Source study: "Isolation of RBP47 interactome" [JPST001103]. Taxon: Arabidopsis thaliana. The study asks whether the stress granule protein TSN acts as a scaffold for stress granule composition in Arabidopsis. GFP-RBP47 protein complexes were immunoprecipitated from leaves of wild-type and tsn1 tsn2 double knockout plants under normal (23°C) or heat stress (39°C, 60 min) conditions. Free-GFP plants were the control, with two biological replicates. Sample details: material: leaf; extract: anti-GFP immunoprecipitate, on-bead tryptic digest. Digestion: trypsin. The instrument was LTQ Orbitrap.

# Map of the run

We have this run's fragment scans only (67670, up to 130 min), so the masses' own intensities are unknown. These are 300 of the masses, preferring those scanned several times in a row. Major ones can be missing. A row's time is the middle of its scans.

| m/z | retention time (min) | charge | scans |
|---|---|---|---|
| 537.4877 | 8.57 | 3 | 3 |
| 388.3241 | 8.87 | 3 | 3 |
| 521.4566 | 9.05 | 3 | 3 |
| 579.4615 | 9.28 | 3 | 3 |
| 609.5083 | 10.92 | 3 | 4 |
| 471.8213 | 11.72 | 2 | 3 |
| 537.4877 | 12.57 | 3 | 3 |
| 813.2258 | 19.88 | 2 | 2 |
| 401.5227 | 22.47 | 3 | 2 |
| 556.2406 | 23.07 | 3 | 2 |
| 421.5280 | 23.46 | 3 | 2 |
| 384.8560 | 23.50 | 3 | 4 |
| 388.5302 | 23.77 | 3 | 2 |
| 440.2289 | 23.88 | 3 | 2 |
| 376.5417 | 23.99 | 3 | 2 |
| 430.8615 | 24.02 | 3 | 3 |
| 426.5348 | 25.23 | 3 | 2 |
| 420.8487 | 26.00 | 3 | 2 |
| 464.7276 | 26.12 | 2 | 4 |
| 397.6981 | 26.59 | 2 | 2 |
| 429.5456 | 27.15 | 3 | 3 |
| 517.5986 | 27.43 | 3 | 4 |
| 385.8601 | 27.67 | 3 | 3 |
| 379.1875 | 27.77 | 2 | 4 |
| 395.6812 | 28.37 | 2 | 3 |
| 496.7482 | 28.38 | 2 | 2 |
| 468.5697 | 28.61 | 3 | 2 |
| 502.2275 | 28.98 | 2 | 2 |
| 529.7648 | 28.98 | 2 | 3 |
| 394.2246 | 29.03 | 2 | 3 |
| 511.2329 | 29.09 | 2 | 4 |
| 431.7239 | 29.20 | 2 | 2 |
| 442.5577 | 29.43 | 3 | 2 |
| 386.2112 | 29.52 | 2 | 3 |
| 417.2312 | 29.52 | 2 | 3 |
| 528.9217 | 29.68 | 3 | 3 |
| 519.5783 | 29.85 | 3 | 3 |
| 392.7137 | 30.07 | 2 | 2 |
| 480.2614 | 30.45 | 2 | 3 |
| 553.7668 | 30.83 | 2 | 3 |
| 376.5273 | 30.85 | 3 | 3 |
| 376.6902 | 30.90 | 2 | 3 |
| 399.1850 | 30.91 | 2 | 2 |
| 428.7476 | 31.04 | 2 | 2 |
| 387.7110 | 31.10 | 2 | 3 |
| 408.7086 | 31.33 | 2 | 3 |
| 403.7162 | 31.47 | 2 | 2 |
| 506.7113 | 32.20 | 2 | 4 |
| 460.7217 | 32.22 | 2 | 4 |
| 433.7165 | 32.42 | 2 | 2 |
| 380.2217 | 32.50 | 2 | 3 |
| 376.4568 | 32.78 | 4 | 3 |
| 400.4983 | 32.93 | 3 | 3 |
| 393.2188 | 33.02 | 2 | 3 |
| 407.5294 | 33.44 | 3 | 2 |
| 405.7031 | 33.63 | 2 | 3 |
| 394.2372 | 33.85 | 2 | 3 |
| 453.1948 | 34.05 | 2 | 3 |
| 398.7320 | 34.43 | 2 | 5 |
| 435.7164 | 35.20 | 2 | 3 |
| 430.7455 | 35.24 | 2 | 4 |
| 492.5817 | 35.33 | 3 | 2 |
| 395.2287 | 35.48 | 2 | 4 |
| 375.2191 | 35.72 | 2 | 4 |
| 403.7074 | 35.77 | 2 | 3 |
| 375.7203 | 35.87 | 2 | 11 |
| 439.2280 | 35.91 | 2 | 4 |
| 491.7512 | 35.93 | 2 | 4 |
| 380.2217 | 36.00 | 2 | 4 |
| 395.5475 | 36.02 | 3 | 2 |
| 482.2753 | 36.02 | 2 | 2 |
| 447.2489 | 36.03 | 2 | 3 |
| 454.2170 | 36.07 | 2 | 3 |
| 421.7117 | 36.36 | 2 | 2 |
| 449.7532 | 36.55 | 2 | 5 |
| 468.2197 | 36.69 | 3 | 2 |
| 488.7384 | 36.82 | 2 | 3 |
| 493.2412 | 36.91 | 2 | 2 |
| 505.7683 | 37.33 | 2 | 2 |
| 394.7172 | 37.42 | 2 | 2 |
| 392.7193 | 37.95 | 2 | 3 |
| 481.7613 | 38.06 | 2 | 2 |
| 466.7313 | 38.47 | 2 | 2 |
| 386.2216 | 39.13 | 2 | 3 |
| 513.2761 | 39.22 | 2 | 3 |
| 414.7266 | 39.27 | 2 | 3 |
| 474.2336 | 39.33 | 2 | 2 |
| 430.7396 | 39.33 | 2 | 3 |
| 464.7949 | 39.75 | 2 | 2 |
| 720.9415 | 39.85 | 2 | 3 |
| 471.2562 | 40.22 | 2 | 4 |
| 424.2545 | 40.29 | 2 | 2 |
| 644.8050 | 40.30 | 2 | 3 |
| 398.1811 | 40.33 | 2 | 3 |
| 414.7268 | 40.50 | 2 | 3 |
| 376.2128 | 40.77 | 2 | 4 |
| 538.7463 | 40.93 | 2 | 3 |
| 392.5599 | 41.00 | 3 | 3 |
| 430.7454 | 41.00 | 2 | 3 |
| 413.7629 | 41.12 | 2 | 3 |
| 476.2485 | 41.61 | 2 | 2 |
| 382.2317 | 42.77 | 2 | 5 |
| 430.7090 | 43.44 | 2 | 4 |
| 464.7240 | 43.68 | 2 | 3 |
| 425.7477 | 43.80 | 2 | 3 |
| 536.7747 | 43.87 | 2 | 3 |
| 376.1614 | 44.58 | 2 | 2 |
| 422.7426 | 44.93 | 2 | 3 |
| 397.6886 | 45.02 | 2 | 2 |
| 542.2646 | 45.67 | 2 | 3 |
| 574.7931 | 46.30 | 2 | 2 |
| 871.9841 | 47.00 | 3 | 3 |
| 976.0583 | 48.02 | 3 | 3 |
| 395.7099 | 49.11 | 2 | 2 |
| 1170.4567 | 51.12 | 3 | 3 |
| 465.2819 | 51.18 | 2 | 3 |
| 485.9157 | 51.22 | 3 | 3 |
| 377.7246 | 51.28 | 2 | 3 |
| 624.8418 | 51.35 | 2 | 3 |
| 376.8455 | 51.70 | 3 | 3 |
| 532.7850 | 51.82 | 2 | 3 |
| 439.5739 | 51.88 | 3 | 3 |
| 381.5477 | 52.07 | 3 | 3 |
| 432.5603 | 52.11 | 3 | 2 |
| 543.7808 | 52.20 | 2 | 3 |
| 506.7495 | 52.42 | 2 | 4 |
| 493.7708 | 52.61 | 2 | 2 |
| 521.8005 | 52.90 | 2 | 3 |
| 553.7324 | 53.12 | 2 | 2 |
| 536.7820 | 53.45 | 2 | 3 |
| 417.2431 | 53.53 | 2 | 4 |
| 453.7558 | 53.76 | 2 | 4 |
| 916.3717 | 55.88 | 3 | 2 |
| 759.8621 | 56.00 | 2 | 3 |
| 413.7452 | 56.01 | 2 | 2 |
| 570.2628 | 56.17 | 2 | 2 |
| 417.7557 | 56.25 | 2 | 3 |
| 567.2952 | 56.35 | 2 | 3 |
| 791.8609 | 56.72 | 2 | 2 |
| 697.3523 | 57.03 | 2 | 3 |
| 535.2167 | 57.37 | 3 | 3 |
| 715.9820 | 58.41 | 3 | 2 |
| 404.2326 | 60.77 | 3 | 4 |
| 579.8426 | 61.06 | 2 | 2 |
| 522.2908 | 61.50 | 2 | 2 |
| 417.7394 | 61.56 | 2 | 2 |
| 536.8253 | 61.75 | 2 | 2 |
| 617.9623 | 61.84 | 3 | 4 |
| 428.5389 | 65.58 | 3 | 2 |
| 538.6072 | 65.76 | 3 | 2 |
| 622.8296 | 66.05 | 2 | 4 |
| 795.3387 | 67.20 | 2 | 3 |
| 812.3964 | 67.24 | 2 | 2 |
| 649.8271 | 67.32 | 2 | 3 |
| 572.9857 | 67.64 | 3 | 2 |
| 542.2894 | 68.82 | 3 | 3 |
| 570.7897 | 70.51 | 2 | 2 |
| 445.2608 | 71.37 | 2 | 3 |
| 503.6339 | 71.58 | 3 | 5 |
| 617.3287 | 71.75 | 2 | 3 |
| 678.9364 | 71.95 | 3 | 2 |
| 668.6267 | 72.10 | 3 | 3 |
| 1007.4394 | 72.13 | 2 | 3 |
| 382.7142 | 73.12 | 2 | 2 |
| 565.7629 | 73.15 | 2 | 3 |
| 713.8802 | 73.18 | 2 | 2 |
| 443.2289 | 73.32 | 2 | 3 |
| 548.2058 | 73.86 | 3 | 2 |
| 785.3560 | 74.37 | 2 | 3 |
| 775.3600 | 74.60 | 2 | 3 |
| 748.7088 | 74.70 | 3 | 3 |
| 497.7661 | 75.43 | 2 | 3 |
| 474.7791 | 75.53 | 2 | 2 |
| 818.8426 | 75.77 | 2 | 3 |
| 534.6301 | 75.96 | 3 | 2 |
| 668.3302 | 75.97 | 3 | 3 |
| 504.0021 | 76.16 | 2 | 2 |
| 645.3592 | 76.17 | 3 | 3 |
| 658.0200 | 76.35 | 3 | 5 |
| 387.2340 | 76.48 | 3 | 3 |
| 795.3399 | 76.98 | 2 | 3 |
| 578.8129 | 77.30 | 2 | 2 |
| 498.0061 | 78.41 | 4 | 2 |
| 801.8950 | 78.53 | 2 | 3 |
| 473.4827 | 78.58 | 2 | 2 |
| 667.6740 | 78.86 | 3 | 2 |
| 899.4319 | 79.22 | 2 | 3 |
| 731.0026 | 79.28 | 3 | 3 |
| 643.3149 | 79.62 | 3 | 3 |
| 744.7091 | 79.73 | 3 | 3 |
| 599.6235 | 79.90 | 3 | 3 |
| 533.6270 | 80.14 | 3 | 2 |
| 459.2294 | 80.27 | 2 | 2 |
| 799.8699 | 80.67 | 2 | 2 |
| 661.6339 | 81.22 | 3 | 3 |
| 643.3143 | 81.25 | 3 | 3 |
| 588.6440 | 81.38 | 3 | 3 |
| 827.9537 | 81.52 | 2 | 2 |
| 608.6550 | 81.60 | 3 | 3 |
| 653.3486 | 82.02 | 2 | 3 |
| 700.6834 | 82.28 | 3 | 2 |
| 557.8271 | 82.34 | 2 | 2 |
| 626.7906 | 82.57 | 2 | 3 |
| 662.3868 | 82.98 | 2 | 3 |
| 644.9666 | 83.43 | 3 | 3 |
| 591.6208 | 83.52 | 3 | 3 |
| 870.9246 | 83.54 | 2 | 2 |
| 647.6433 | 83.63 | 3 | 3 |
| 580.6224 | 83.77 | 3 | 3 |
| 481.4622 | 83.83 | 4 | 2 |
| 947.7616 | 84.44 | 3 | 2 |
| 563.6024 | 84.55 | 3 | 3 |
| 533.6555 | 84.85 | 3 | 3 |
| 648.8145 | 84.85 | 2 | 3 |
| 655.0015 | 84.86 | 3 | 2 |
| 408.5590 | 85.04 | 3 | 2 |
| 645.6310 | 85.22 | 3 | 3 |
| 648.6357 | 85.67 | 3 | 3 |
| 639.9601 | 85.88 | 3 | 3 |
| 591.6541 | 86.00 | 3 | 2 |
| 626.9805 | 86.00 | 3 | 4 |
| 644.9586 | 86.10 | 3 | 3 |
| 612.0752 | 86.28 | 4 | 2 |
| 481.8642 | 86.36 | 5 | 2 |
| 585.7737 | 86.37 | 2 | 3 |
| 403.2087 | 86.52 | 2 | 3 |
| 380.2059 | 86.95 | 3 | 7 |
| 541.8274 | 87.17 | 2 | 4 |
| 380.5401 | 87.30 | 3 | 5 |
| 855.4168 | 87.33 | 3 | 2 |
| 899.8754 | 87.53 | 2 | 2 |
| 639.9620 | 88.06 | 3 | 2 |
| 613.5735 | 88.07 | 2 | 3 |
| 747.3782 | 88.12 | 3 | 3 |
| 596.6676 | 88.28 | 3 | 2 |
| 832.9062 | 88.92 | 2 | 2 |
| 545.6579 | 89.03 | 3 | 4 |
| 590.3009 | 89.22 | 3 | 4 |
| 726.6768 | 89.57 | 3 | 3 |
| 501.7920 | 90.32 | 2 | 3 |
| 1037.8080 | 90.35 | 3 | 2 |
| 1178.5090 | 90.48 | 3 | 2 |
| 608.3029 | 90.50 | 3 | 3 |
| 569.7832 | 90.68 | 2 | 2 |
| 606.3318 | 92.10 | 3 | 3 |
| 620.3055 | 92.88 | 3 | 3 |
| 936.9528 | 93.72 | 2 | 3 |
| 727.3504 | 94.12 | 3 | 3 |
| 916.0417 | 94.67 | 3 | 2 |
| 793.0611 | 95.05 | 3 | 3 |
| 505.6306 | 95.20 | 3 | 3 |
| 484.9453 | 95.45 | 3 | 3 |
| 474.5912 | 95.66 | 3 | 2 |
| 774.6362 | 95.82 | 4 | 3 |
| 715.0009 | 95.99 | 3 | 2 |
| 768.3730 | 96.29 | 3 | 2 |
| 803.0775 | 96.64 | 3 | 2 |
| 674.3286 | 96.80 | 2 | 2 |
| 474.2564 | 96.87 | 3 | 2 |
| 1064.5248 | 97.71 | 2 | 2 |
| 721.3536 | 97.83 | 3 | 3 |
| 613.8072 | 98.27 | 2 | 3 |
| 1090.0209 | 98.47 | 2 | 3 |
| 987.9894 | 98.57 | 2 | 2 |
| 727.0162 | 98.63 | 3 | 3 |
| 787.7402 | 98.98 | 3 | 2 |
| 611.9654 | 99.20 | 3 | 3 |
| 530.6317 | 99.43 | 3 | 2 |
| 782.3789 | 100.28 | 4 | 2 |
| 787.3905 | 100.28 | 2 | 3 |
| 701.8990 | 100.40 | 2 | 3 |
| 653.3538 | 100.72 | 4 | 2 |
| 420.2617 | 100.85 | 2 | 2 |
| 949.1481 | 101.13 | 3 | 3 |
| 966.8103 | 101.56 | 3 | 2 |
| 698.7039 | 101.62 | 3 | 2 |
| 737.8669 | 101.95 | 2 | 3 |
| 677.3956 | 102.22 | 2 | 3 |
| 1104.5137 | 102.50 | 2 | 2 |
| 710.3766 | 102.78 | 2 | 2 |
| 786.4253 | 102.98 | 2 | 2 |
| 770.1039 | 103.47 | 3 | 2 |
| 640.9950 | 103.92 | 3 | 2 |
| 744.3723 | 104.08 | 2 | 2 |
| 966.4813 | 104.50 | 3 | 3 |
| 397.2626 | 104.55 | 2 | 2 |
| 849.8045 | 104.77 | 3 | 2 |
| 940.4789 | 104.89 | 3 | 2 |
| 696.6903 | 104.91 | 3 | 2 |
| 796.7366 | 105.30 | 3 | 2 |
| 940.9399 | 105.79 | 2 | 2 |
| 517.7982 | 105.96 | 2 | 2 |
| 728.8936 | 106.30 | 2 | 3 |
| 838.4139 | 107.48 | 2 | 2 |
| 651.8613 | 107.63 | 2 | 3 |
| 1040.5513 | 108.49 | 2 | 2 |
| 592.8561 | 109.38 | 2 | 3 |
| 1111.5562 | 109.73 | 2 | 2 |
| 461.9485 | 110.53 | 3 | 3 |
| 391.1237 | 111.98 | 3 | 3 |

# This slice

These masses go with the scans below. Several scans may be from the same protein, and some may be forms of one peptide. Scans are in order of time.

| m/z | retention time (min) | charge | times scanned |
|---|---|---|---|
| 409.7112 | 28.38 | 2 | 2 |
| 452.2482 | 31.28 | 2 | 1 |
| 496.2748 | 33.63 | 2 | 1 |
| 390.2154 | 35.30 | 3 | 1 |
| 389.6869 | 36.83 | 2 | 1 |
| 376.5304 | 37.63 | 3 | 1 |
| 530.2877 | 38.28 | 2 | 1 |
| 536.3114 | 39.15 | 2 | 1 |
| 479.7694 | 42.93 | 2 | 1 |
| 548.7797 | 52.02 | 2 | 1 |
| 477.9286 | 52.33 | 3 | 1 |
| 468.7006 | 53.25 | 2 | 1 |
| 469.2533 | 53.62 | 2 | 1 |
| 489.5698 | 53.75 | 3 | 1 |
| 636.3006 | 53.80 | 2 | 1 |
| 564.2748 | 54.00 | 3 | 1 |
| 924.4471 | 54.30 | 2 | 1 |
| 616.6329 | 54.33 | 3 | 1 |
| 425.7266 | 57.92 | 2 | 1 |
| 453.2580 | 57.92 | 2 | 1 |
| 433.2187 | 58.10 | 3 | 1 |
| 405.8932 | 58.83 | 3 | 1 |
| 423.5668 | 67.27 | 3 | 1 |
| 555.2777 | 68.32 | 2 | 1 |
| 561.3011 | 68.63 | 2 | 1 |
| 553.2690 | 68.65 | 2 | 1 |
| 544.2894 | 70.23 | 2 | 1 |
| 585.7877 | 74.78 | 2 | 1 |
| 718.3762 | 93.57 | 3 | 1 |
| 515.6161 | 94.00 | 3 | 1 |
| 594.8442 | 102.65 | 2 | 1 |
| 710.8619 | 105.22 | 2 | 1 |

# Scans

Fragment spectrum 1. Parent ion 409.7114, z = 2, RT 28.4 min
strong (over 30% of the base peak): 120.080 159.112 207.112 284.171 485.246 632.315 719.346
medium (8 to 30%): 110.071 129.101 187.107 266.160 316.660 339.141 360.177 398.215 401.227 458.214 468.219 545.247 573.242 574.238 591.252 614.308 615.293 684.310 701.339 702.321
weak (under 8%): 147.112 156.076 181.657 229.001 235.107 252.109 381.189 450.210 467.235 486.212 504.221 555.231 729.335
Possible identities: {"VSFSNHK": "very high"}
Identified fragments: immonium H (110.071), immonium F (120.080), y1-18 (129.101), y1 (147.112), a2 (159.112), b2 (187.107), int. SF-28 (207.112), int. SF (235.107), int. NH (252.109), y2-18 (266.160), y2 (284.171), y5^2 (316.660), int. SNH (339.141), y6^2 (360.177), y3-17 (381.189), y3 (398.215), y4-18 (467.235), y4-17 (468.219), y4 (485.246), int. FSNH (486.212), y5-18 (614.308), y5-17 (615.293), y5 (632.315), y6-18 (701.339), y6-17 (702.321), y6 (719.346)

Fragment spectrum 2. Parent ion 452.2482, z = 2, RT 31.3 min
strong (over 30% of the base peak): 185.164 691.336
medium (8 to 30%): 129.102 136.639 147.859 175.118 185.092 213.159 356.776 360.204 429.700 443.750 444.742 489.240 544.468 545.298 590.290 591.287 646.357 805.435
Possible identities: {"VLTTEANR": "very high"}
Identified fragments: y1 (175.118), a2 (185.164), b2 (213.159), y4 (489.240), y5 (590.290), y6 (691.336)

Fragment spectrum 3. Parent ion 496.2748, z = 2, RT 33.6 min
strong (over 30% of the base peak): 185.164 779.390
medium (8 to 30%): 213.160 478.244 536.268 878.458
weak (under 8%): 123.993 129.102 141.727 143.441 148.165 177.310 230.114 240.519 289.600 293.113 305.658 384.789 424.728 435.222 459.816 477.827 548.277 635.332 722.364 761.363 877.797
Possible identities: {"LVGSVTNSSK": "very high"}
Identified fragments: y1-18 (129.102), a2 (185.164), b2 (213.160), y4 (435.222), y5 (536.268), y6 (635.332), y7 (722.364), y8 (779.390), y9 (878.458)

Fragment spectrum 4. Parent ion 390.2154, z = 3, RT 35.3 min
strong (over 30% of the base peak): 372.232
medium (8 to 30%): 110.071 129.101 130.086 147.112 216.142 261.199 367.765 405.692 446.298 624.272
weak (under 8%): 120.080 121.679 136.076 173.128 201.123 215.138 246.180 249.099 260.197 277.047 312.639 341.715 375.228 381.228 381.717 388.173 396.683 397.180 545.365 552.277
Possible identities: {"KNDEHVSLVK": "very high"}
Identified fragments: immonium H (110.071), y1-18 (129.101), y1-17 (130.086), y1 (147.112), y4-17^2 (215.138), y2 (246.180), b5^2 (312.639), y6^2 (341.715), b7-18^2 (396.683), b7-17^2 (397.180), b7^2 (405.692), y4 (446.298), y5 (545.365), b5 (624.272)

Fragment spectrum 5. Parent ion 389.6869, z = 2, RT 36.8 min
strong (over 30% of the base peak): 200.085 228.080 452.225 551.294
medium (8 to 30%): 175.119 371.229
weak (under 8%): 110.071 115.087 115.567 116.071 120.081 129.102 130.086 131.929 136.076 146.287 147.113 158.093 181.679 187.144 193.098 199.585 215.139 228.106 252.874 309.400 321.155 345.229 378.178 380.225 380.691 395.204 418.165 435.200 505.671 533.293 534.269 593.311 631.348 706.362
Possible identities: unknown

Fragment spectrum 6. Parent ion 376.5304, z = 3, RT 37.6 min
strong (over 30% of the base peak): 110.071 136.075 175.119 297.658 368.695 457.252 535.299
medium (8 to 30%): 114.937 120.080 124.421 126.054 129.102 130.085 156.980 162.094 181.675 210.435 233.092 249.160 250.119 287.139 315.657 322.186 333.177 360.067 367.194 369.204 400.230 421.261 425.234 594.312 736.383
Possible identities: {"NYLAAHGGPAR at M+1": "very high"}
Identified fragments: immonium H (110.071), immonium Y (136.075), y1 (175.119), a2 (250.119), y6^2 (297.658), y7^2 (333.177), y8^2 (368.695), y4 (400.230), y9^2 (425.234), y5 (457.252), y6 (594.312), y8 (736.383)

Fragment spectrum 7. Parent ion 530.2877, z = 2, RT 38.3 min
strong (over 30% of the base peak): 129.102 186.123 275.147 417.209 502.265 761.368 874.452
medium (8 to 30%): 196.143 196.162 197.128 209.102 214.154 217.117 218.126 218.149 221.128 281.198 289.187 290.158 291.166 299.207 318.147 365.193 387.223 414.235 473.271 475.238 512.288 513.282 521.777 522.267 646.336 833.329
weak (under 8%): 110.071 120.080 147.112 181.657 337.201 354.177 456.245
Possible identities: {"GKLDVEEAAK": "very high"}
Identified fragments: y1-18 (129.102), y1 (147.112), b2 (186.123), y2 (218.149), b3-18 (281.198), y3 (289.187), b3 (299.207), b4 (414.235), precursor-17^2 (521.777), y6 (646.336), y7 (761.368), y8 (874.452)

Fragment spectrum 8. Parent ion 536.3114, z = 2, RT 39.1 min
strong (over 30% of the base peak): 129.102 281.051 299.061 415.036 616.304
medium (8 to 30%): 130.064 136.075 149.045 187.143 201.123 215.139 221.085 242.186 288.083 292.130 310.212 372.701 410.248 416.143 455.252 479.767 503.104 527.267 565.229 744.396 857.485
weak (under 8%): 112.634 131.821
Possible identities: {"ITIKPQTDR": "high"}
Identified fragments: a2 (187.143), b2 (215.139), b3-18 (310.212), y6^2 (372.701), y8^2 (479.767), y5 (616.304), y6 (744.396), y7 (857.485)

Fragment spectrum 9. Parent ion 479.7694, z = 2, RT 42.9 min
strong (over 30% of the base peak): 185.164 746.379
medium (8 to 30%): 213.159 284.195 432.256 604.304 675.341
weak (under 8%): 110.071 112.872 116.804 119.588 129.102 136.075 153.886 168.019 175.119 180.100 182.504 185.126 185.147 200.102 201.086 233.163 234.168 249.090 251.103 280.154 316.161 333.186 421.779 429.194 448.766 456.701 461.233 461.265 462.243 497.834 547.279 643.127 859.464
Possible identities: {"VIAAGDVTGR": "very high"}
Identified fragments: y1 (175.119), int. IA (185.126), a2 (185.164), int. AAG (200.102), b2 (213.159), b3 (284.195), y3-17 (316.161), y3 (333.186), y4 (432.256), y5 (547.279), y6 (604.304), y7 (675.341), y8 (746.379), y9 (859.464)

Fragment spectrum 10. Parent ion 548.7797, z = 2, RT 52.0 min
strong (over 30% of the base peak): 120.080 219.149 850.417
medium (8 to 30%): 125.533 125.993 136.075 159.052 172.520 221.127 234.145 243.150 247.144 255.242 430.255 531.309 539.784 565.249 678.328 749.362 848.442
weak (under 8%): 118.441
Possible identities: {"FVTALDESSK": "very high"}
Identified fragments: immonium F (120.080), a2 (219.149), y2 (234.145), b2 (247.144), precursor-18^2 (539.784), y5 (565.249), y6 (678.328), y7 (749.362), y8 (850.417)

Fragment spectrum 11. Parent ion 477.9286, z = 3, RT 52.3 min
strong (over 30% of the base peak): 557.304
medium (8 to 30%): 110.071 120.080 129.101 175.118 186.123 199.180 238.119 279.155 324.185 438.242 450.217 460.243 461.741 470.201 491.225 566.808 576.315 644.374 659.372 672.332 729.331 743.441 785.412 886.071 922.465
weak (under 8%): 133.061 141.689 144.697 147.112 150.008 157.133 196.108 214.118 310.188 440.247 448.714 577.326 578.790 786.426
Possible identities: {"NGKPLHLDPGLDR": "very high"}
Identified fragments: immonium H (110.071), y1 (175.118), int. GK (186.123), y5^2 (279.155), b6^2 (324.185), b8^2 (438.242), y4 (460.243), y8^2 (461.741), y5 (557.304), y10^2 (566.808), int. PLHLD (576.315), y12^2 (659.372), y6 (672.332), y7 (785.412), y8 (922.465)

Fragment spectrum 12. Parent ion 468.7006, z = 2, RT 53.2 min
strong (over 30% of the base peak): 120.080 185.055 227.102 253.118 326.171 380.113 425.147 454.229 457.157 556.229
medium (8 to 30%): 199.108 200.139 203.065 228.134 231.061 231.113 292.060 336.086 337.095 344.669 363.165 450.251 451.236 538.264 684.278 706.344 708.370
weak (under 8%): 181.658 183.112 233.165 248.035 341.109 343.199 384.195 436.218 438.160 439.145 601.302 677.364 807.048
Possible identities: {"DDPEVQFS": "high"}
Identified fragments: immonium F (120.080), a2 (203.065), b2 (231.061), y2 (253.118), int. PEV (326.171), y3-18 (363.165), b4-18 (439.145), int. PEVQ (454.229), b4 (457.157), b5 (556.229), int. PEVQF (601.302), b6 (684.278), y6 (706.344)

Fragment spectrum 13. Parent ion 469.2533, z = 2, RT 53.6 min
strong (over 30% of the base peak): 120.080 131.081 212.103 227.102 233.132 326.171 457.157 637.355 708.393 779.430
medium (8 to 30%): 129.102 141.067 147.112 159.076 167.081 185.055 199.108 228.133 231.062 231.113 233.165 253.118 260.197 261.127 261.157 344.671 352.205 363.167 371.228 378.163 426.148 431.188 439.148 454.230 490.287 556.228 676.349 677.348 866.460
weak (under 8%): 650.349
Possible identities: {"ASAAFTELK": "very high"}
Identified fragments: immonium F (120.080), y1-18 (129.102), a2 (131.081), b2-18 (141.067), y1 (147.112), b2 (159.076), b3-18 (212.103), y2 (260.197), y3-18 (371.228), int. FTE (378.163), y4 (490.287), y5 (637.355), y6 (708.393), y7 (779.430), y8 (866.460)

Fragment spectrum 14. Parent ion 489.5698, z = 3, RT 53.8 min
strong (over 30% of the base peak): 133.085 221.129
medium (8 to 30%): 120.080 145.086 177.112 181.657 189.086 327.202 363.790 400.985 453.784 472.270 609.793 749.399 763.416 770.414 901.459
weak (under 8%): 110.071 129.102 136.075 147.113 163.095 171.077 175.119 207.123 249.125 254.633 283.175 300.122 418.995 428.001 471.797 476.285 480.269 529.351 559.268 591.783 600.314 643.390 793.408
Possible identities: {"TFTSEMGLQSHTK": "very high"}
Identified fragments: immonium H (110.071), immonium F (120.080), y1-18 (129.102), y1 (147.113), a2 (221.129), b2 (249.125), y10^2 (559.268), y5 (600.314), y11^2 (609.793), y7 (770.414), y8 (901.459)

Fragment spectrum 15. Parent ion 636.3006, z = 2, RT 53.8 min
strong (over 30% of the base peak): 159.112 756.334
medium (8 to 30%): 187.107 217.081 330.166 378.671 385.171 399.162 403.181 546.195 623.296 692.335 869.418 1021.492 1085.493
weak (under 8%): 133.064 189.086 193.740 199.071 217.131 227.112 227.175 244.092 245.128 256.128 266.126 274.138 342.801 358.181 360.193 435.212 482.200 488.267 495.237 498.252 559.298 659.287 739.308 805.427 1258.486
Possible identities: {"SVSELPIM[Oxidation]HQD": "very high"}
Identified fragments: a2 (159.112), b2 (187.107), int. SE-28 (189.086), int. SE-18 (199.071), int. SE (217.081), y2-18 (244.092), b3-18 (256.128), int. HQ (266.126), b3 (274.138), int. SEL (330.166), int. PIM[Oxidation] (358.181), y6^2 (378.671), b4-18 (385.171), y3 (399.162), b4 (403.181), y7^2 (435.212), y4-64 (482.200), int. PIM[Oxidation]H (495.237), b5-18 (498.252), y4 (546.195), int. PIM[Oxidation]HQ (623.296), y5 (659.287), y6-64 (692.335), y6-17 (739.308), y6 (756.334), y7 (869.418), y9-64 (1021.492), y9 (1085.493)

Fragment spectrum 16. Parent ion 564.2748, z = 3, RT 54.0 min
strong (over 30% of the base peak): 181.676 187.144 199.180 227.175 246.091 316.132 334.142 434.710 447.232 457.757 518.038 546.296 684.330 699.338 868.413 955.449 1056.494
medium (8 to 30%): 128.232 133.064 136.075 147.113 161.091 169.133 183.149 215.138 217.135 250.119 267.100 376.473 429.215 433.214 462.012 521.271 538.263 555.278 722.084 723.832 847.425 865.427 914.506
Possible identities: {"ILMNYTSPSPHDSTK": "high"}
Identified fragments: immonium Y (136.075), y1 (147.113), a2 (199.180), b2 (227.175), y8^2 (434.710), y6 (684.330), y8 (868.413), y9 (955.449), y10 (1056.494)

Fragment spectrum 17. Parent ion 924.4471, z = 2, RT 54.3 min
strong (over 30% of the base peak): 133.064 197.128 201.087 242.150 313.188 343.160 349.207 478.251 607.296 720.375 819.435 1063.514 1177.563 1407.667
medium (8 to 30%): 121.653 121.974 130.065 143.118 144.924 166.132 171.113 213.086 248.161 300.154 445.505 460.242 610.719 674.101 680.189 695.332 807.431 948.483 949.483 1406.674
Possible identities: {"AAVAETQNDEVIEETTK": "very high"}
Identified fragments: int. AV-28 (143.118), int. AV (171.113), int. AE (201.087), b3 (242.150), y2 (248.161), int. VAE (300.154), b4 (313.188), y3 (349.207), y4-18 (460.242), y4 (478.251), y5 (607.296), y12-17^2 (695.332), y6 (720.375), y7 (819.435), y8 (948.483), y8 M+1 (949.483), y9 (1063.514), y10 (1177.563), y12 (1406.674), y12 M+1 (1407.667)

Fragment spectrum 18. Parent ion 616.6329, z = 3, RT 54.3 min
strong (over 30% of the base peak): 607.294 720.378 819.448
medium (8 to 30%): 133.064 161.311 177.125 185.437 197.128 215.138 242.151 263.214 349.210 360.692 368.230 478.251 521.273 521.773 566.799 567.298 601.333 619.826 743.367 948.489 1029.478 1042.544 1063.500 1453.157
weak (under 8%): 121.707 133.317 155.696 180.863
The same neutral mass as scan 17, at another charge and at about the same time. The peaks in common include that scan's b3, y3, y4, y5, y6, y7, y8 and y9.
Possible identities: {"AAVAETQNDEVIEETTK": "very high"}
Identified fragments: b3 (242.151), y3 (349.210), y6^2 (360.692), y4 (478.251), y5 (607.294), y6 (720.378), y7 (819.448), y8 (948.489), y9 (1063.500)

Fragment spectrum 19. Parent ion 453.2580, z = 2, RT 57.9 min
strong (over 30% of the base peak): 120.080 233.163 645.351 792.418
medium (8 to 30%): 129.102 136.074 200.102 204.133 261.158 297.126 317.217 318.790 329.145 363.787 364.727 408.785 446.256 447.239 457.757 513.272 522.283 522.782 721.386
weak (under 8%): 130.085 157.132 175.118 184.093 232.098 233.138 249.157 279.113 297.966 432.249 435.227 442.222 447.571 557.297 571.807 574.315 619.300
Possible identities: {"LFAQELGK": "very high"}
Identified fragments: immonium F (120.080), y1-18 (129.102), y1-17 (130.085), int. AQ (200.102), y2 (204.133), a2 (233.163), b2 (261.158), y3 (317.217), int. AQE (329.145), y4 (446.256), y5 (574.315), y6 (645.351), y7 (792.418)

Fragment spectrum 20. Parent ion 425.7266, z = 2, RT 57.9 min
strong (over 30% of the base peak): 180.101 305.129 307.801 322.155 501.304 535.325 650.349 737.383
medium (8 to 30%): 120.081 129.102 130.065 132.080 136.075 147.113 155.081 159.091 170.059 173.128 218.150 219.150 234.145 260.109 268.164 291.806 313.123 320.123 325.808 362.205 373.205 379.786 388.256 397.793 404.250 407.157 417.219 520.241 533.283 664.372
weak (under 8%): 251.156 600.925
Possible identities: {"WYPGLSK": "high"}
Identified fragments: y1-18 (129.102), immonium Y (136.075), y1 (147.113), immonium W (159.091), y2 (234.145), y5^2 (251.156), int. PGL (268.164), a2 (322.155), y4 (404.250), y5 (501.304), y6 (664.372)

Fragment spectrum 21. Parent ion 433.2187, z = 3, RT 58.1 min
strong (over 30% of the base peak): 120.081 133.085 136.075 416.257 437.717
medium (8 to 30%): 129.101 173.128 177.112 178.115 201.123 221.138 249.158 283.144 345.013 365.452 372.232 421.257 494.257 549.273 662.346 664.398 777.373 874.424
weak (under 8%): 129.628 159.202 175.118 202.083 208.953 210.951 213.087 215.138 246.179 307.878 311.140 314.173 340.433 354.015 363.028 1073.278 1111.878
Possible identities: {"FYLPDETERK": "high"}
Identified fragments: immonium F (120.081), y1-18 (129.101), immonium Y (136.075), a2 (283.144), b2 (311.140), y7^2 (437.717), y8^2 (494.257), y5 (662.346), y6 (777.373), y7 (874.424)

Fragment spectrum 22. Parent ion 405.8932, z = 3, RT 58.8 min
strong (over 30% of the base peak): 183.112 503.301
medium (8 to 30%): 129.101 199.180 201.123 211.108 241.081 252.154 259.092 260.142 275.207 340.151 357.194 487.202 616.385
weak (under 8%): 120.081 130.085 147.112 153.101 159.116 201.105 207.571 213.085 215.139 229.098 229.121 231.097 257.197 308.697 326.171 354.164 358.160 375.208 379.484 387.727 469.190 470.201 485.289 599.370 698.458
Possible identities: {"EVEEIIPMKK": "very high"}
Identified fragments: y1-18 (129.101), y1-17 (130.085), y1 (147.112), int. PM-28 (201.105), a2 (201.123), b2-18 (211.108), int. PM (229.098), b2 (229.121), int. EE-28 (231.097), int. EE-18 (241.081), y4^2 (252.154), y2-18 (257.197), int. EE (259.092), int. MK (260.142), y2 (275.207), y5^2 (308.697), b3-18 (340.151), int. PMK (357.194), b3 (358.160), b4-18 (469.190), y4-18 (485.289), b4 (487.202), y4 (503.301), y5 (616.385)

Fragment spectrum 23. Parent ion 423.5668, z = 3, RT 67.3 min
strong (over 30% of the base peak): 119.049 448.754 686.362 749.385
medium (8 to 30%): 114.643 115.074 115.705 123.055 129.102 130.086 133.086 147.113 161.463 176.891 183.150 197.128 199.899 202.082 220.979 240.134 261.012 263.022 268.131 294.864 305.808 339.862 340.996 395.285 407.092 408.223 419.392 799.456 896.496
Possible identities: {"NSGLPLGHTMLK at M+1": "high"}
Identified fragments: y1-18 (129.102), y1-17 (130.086), y1 (147.113), b2 (202.082), y8^2 (448.754), y6 (686.362), y7 (799.456), y8 (896.496)

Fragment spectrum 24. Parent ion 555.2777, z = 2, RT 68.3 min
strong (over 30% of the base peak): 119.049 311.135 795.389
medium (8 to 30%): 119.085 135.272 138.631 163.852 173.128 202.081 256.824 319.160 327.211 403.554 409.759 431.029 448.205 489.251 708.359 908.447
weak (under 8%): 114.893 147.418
Possible identities: {"GGSISFLEGDK": "very high"}
Identified fragments: b3 (202.081), y3 (319.160), y4 (448.205), y9-18^2 (489.251), y6 (708.359), y7 (795.389)

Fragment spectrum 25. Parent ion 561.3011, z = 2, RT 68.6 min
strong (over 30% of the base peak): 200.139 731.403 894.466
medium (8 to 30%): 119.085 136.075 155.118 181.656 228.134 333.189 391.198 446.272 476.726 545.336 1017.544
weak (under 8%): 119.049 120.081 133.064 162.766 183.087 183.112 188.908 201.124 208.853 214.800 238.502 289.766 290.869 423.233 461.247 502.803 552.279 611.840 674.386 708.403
Possible identities: {"NLYGEVIGTR": "very high"}
Identified fragments: immonium Y (136.075), a2 (200.139), b2 (228.134), y3 (333.189), b3 (391.198), y4 (446.272), y5 (545.336), y6 (674.386), y7 (731.403), y8 (894.466)

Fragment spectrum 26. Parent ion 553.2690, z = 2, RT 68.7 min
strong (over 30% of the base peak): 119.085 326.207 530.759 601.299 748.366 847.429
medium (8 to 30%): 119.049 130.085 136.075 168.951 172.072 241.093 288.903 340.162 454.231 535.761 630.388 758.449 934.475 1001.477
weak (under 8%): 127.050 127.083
Possible identities: {"NGSVFFSGYK": "very high"}
Identified fragments: y1-17 (130.085), immonium Y (136.075), b2 (172.072), b3-18 (241.093), b4-18 (340.162), y4 (454.231), y5 (601.299), y6 (748.366), y7 (847.429), y8 (934.475)

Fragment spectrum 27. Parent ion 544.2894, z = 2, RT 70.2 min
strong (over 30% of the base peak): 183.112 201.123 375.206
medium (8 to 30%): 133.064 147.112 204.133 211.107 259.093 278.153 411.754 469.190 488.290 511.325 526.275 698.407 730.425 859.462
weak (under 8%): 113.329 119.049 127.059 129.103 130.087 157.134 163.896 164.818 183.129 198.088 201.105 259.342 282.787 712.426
Against scan 22, this peptide measures about 128.09 Da lighter. The peaks in common include that scan's y1. Moved by the same mass: scan 22's y4 to 375.206 (y3 here), y5 to 488.290 (y4 here).
Possible identities: {"EVEEIIPMK": "very high"}
Identified fragments: y1-18 (129.103), y1-17 (130.087), y1 (147.112), a2 (201.123), b2-18 (211.107), int. EE (259.093), y2 (278.153), y3 (375.206), b4-18 (469.190), y4 (488.290), y6 (730.425), y7 (859.462)

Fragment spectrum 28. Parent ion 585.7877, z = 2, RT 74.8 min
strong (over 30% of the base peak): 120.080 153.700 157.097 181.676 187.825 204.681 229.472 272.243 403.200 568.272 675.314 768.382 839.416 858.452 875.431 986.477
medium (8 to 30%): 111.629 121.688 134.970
Possible identities: {"SPFASLEEYK": "high"}
Identified fragments: immonium F (120.080), a2 (157.097), b4 (403.200), y4 (568.272), y6 (768.382), y7 (839.416), y8 (986.477)

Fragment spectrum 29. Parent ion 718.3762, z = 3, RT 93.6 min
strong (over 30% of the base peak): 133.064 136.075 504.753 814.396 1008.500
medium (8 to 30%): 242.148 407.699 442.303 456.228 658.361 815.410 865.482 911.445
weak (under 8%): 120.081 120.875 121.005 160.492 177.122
Possible identities: {"LQAIIDAASYVPPPPSEEQK": "low"}
Identified fragments: immonium Y (136.075), b2 (242.148), y7^2 (407.699), y8^2 (456.228), y9^2 (504.753), y7 (814.396), b9-18 (865.482), y8 (911.445), y9 (1008.500)

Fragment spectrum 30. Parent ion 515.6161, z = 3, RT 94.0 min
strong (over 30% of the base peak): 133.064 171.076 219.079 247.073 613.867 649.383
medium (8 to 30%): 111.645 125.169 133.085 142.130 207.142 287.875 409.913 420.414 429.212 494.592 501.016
Possible identities: no reliable match

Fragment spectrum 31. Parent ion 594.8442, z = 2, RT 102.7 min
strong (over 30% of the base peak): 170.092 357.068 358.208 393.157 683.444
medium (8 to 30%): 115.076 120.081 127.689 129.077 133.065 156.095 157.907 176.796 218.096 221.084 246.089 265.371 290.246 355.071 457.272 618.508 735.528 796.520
Possible identities: {"NMFIILVPNK": "very high"}
Identified fragments: immonium F (120.081), a2 (218.096), b2 (246.089), y3 (358.208), b3 (393.157), y4 (457.272), y6 (683.444), y7 (796.520)

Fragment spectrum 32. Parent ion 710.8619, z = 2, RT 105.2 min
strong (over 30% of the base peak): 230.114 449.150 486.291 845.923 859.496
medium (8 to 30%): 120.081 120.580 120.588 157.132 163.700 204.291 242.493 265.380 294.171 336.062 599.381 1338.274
Possible identities: {"M[Oxidation]DWLPYIPIEK": "high"}
Identified fragments: b3 (449.150), y4 (486.291), y5 (599.381), y7 (859.496)

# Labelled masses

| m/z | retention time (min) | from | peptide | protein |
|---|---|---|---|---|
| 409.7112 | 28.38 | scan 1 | VSFSNHK | RPL28 |
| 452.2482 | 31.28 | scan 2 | VLTTEANR | SWA2 |
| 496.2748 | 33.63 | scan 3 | LVGSVTNSSK | At5g64680 |
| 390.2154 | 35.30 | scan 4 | KNDEHVSLVK | GRF6 |
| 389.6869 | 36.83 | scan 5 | not assigned | - |
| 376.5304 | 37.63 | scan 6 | NYLAAHGGPAR at M+1 | Uncharacterized protein (A0A178VWY9) |
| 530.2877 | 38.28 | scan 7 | GKLDVEEAAK | AT5g05210/K2A11_8 (Q9FLD3) |
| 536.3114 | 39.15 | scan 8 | ITIKPQTDR | SAHH1 (or a close relative) |
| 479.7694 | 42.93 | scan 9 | VIAAGDVTGR | Uncharacterized protein At2g18900 (O64620) |
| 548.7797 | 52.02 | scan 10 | FVTALDESSK | SWA2 |
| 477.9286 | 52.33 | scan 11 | NGKPLHLDPGLDR | HDT3 |
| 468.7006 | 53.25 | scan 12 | DDPEVQFS | - |
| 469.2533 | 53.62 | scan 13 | ASAAFTELK | MGO3.1 |
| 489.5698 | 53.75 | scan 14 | TFTSEMGLQSHTK | HDT3 |
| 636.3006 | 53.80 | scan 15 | SVSELPIM[Oxidation]HQD | - |
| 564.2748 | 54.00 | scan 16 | ILMNYTSPSPHDSTK | Uncharacterized protein (A0A178VWY9) |
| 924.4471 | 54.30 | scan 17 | AAVAETQNDEVIEETTK | HIT4 |
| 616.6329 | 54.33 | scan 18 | AAVAETQNDEVIEETTK | HIT4 |
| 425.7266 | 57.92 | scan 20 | WYPGLSK | AT5g05210/K2A11_8 (Q9FLD3) |
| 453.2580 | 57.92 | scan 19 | LFAQELGK | ARP7 |
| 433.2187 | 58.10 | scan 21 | FYLPDETERK | AT5g05210/K2A11_8 (Q9FLD3) |
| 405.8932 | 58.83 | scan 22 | EVEEIIPMKK | HIT4 |
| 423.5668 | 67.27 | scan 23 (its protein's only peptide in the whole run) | NSGLPLGHTMLK at M+1 | RAP (rests on one peptide) |
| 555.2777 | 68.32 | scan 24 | GGSISFLEGDK | Uncharacterized protein At2g18900 (O64620) |
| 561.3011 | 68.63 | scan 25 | NLYGEVIGTR | LHCB4.2 |
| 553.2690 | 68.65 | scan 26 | NGSVFFSGYK | HDT3 |
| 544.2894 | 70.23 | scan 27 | EVEEIIPMK | HIT4 |
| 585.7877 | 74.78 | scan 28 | SPFASLEEYK | SWA2 |
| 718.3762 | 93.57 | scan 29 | LQAIIDAASYVPPPPSEEQK (uncertain) | Prokaryotic-type class I peptide chain release factors domain-containing protein (A0A178W3I9), if the peptide is right |
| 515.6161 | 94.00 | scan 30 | not assigned | - |
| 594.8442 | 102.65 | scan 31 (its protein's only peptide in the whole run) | NMFIILVPNK | IF3-2 (rests on one peptide) |
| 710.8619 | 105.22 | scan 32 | M[Oxidation]DWLPYIPIEK | HIT4 |

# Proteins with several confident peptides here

- Scans 2, 10 and 28: 3 peptides of Protein SLOW WALKER 2 (SWA2, F4IDC2). These scans cover residues 308-317, 435-442 and 1000-1009 of its 1043 residues.
- Scans 6 and 16: 2 peptides of Uncharacterized protein (At2g45520, A0A178VWY9). These scans cover residues 12-22 and 41-55 of its 205 residues.
- Scans 7, 20 and 21: 3 peptides of AT5g05210/K2A11_8 (At5g05210, Q9FLD3). These scans cover residues 42-58 and 226-235 of its 386 residues.
- Scans 9 and 24: 2 peptides of Uncharacterized protein At2g18900 (At2g18900, O64620). These scans cover residues 226-235 and 690-700 of its 812 residues.
- Scans 11, 14 and 26: 3 peptides of Histone deacetylase HDT3 (HDT3, Q9LZR5). These scans cover residues 10-22, 84-93 and 275-287 of its 294 residues.
- Scans 17, 18, 22, 27 and 32: 4 peptides of Protein HEAT INTOLERANT 4 (HIT4, A2RVJ8). These scans cover residues 17-33, 238-247 and 250-260 of its 434 residues.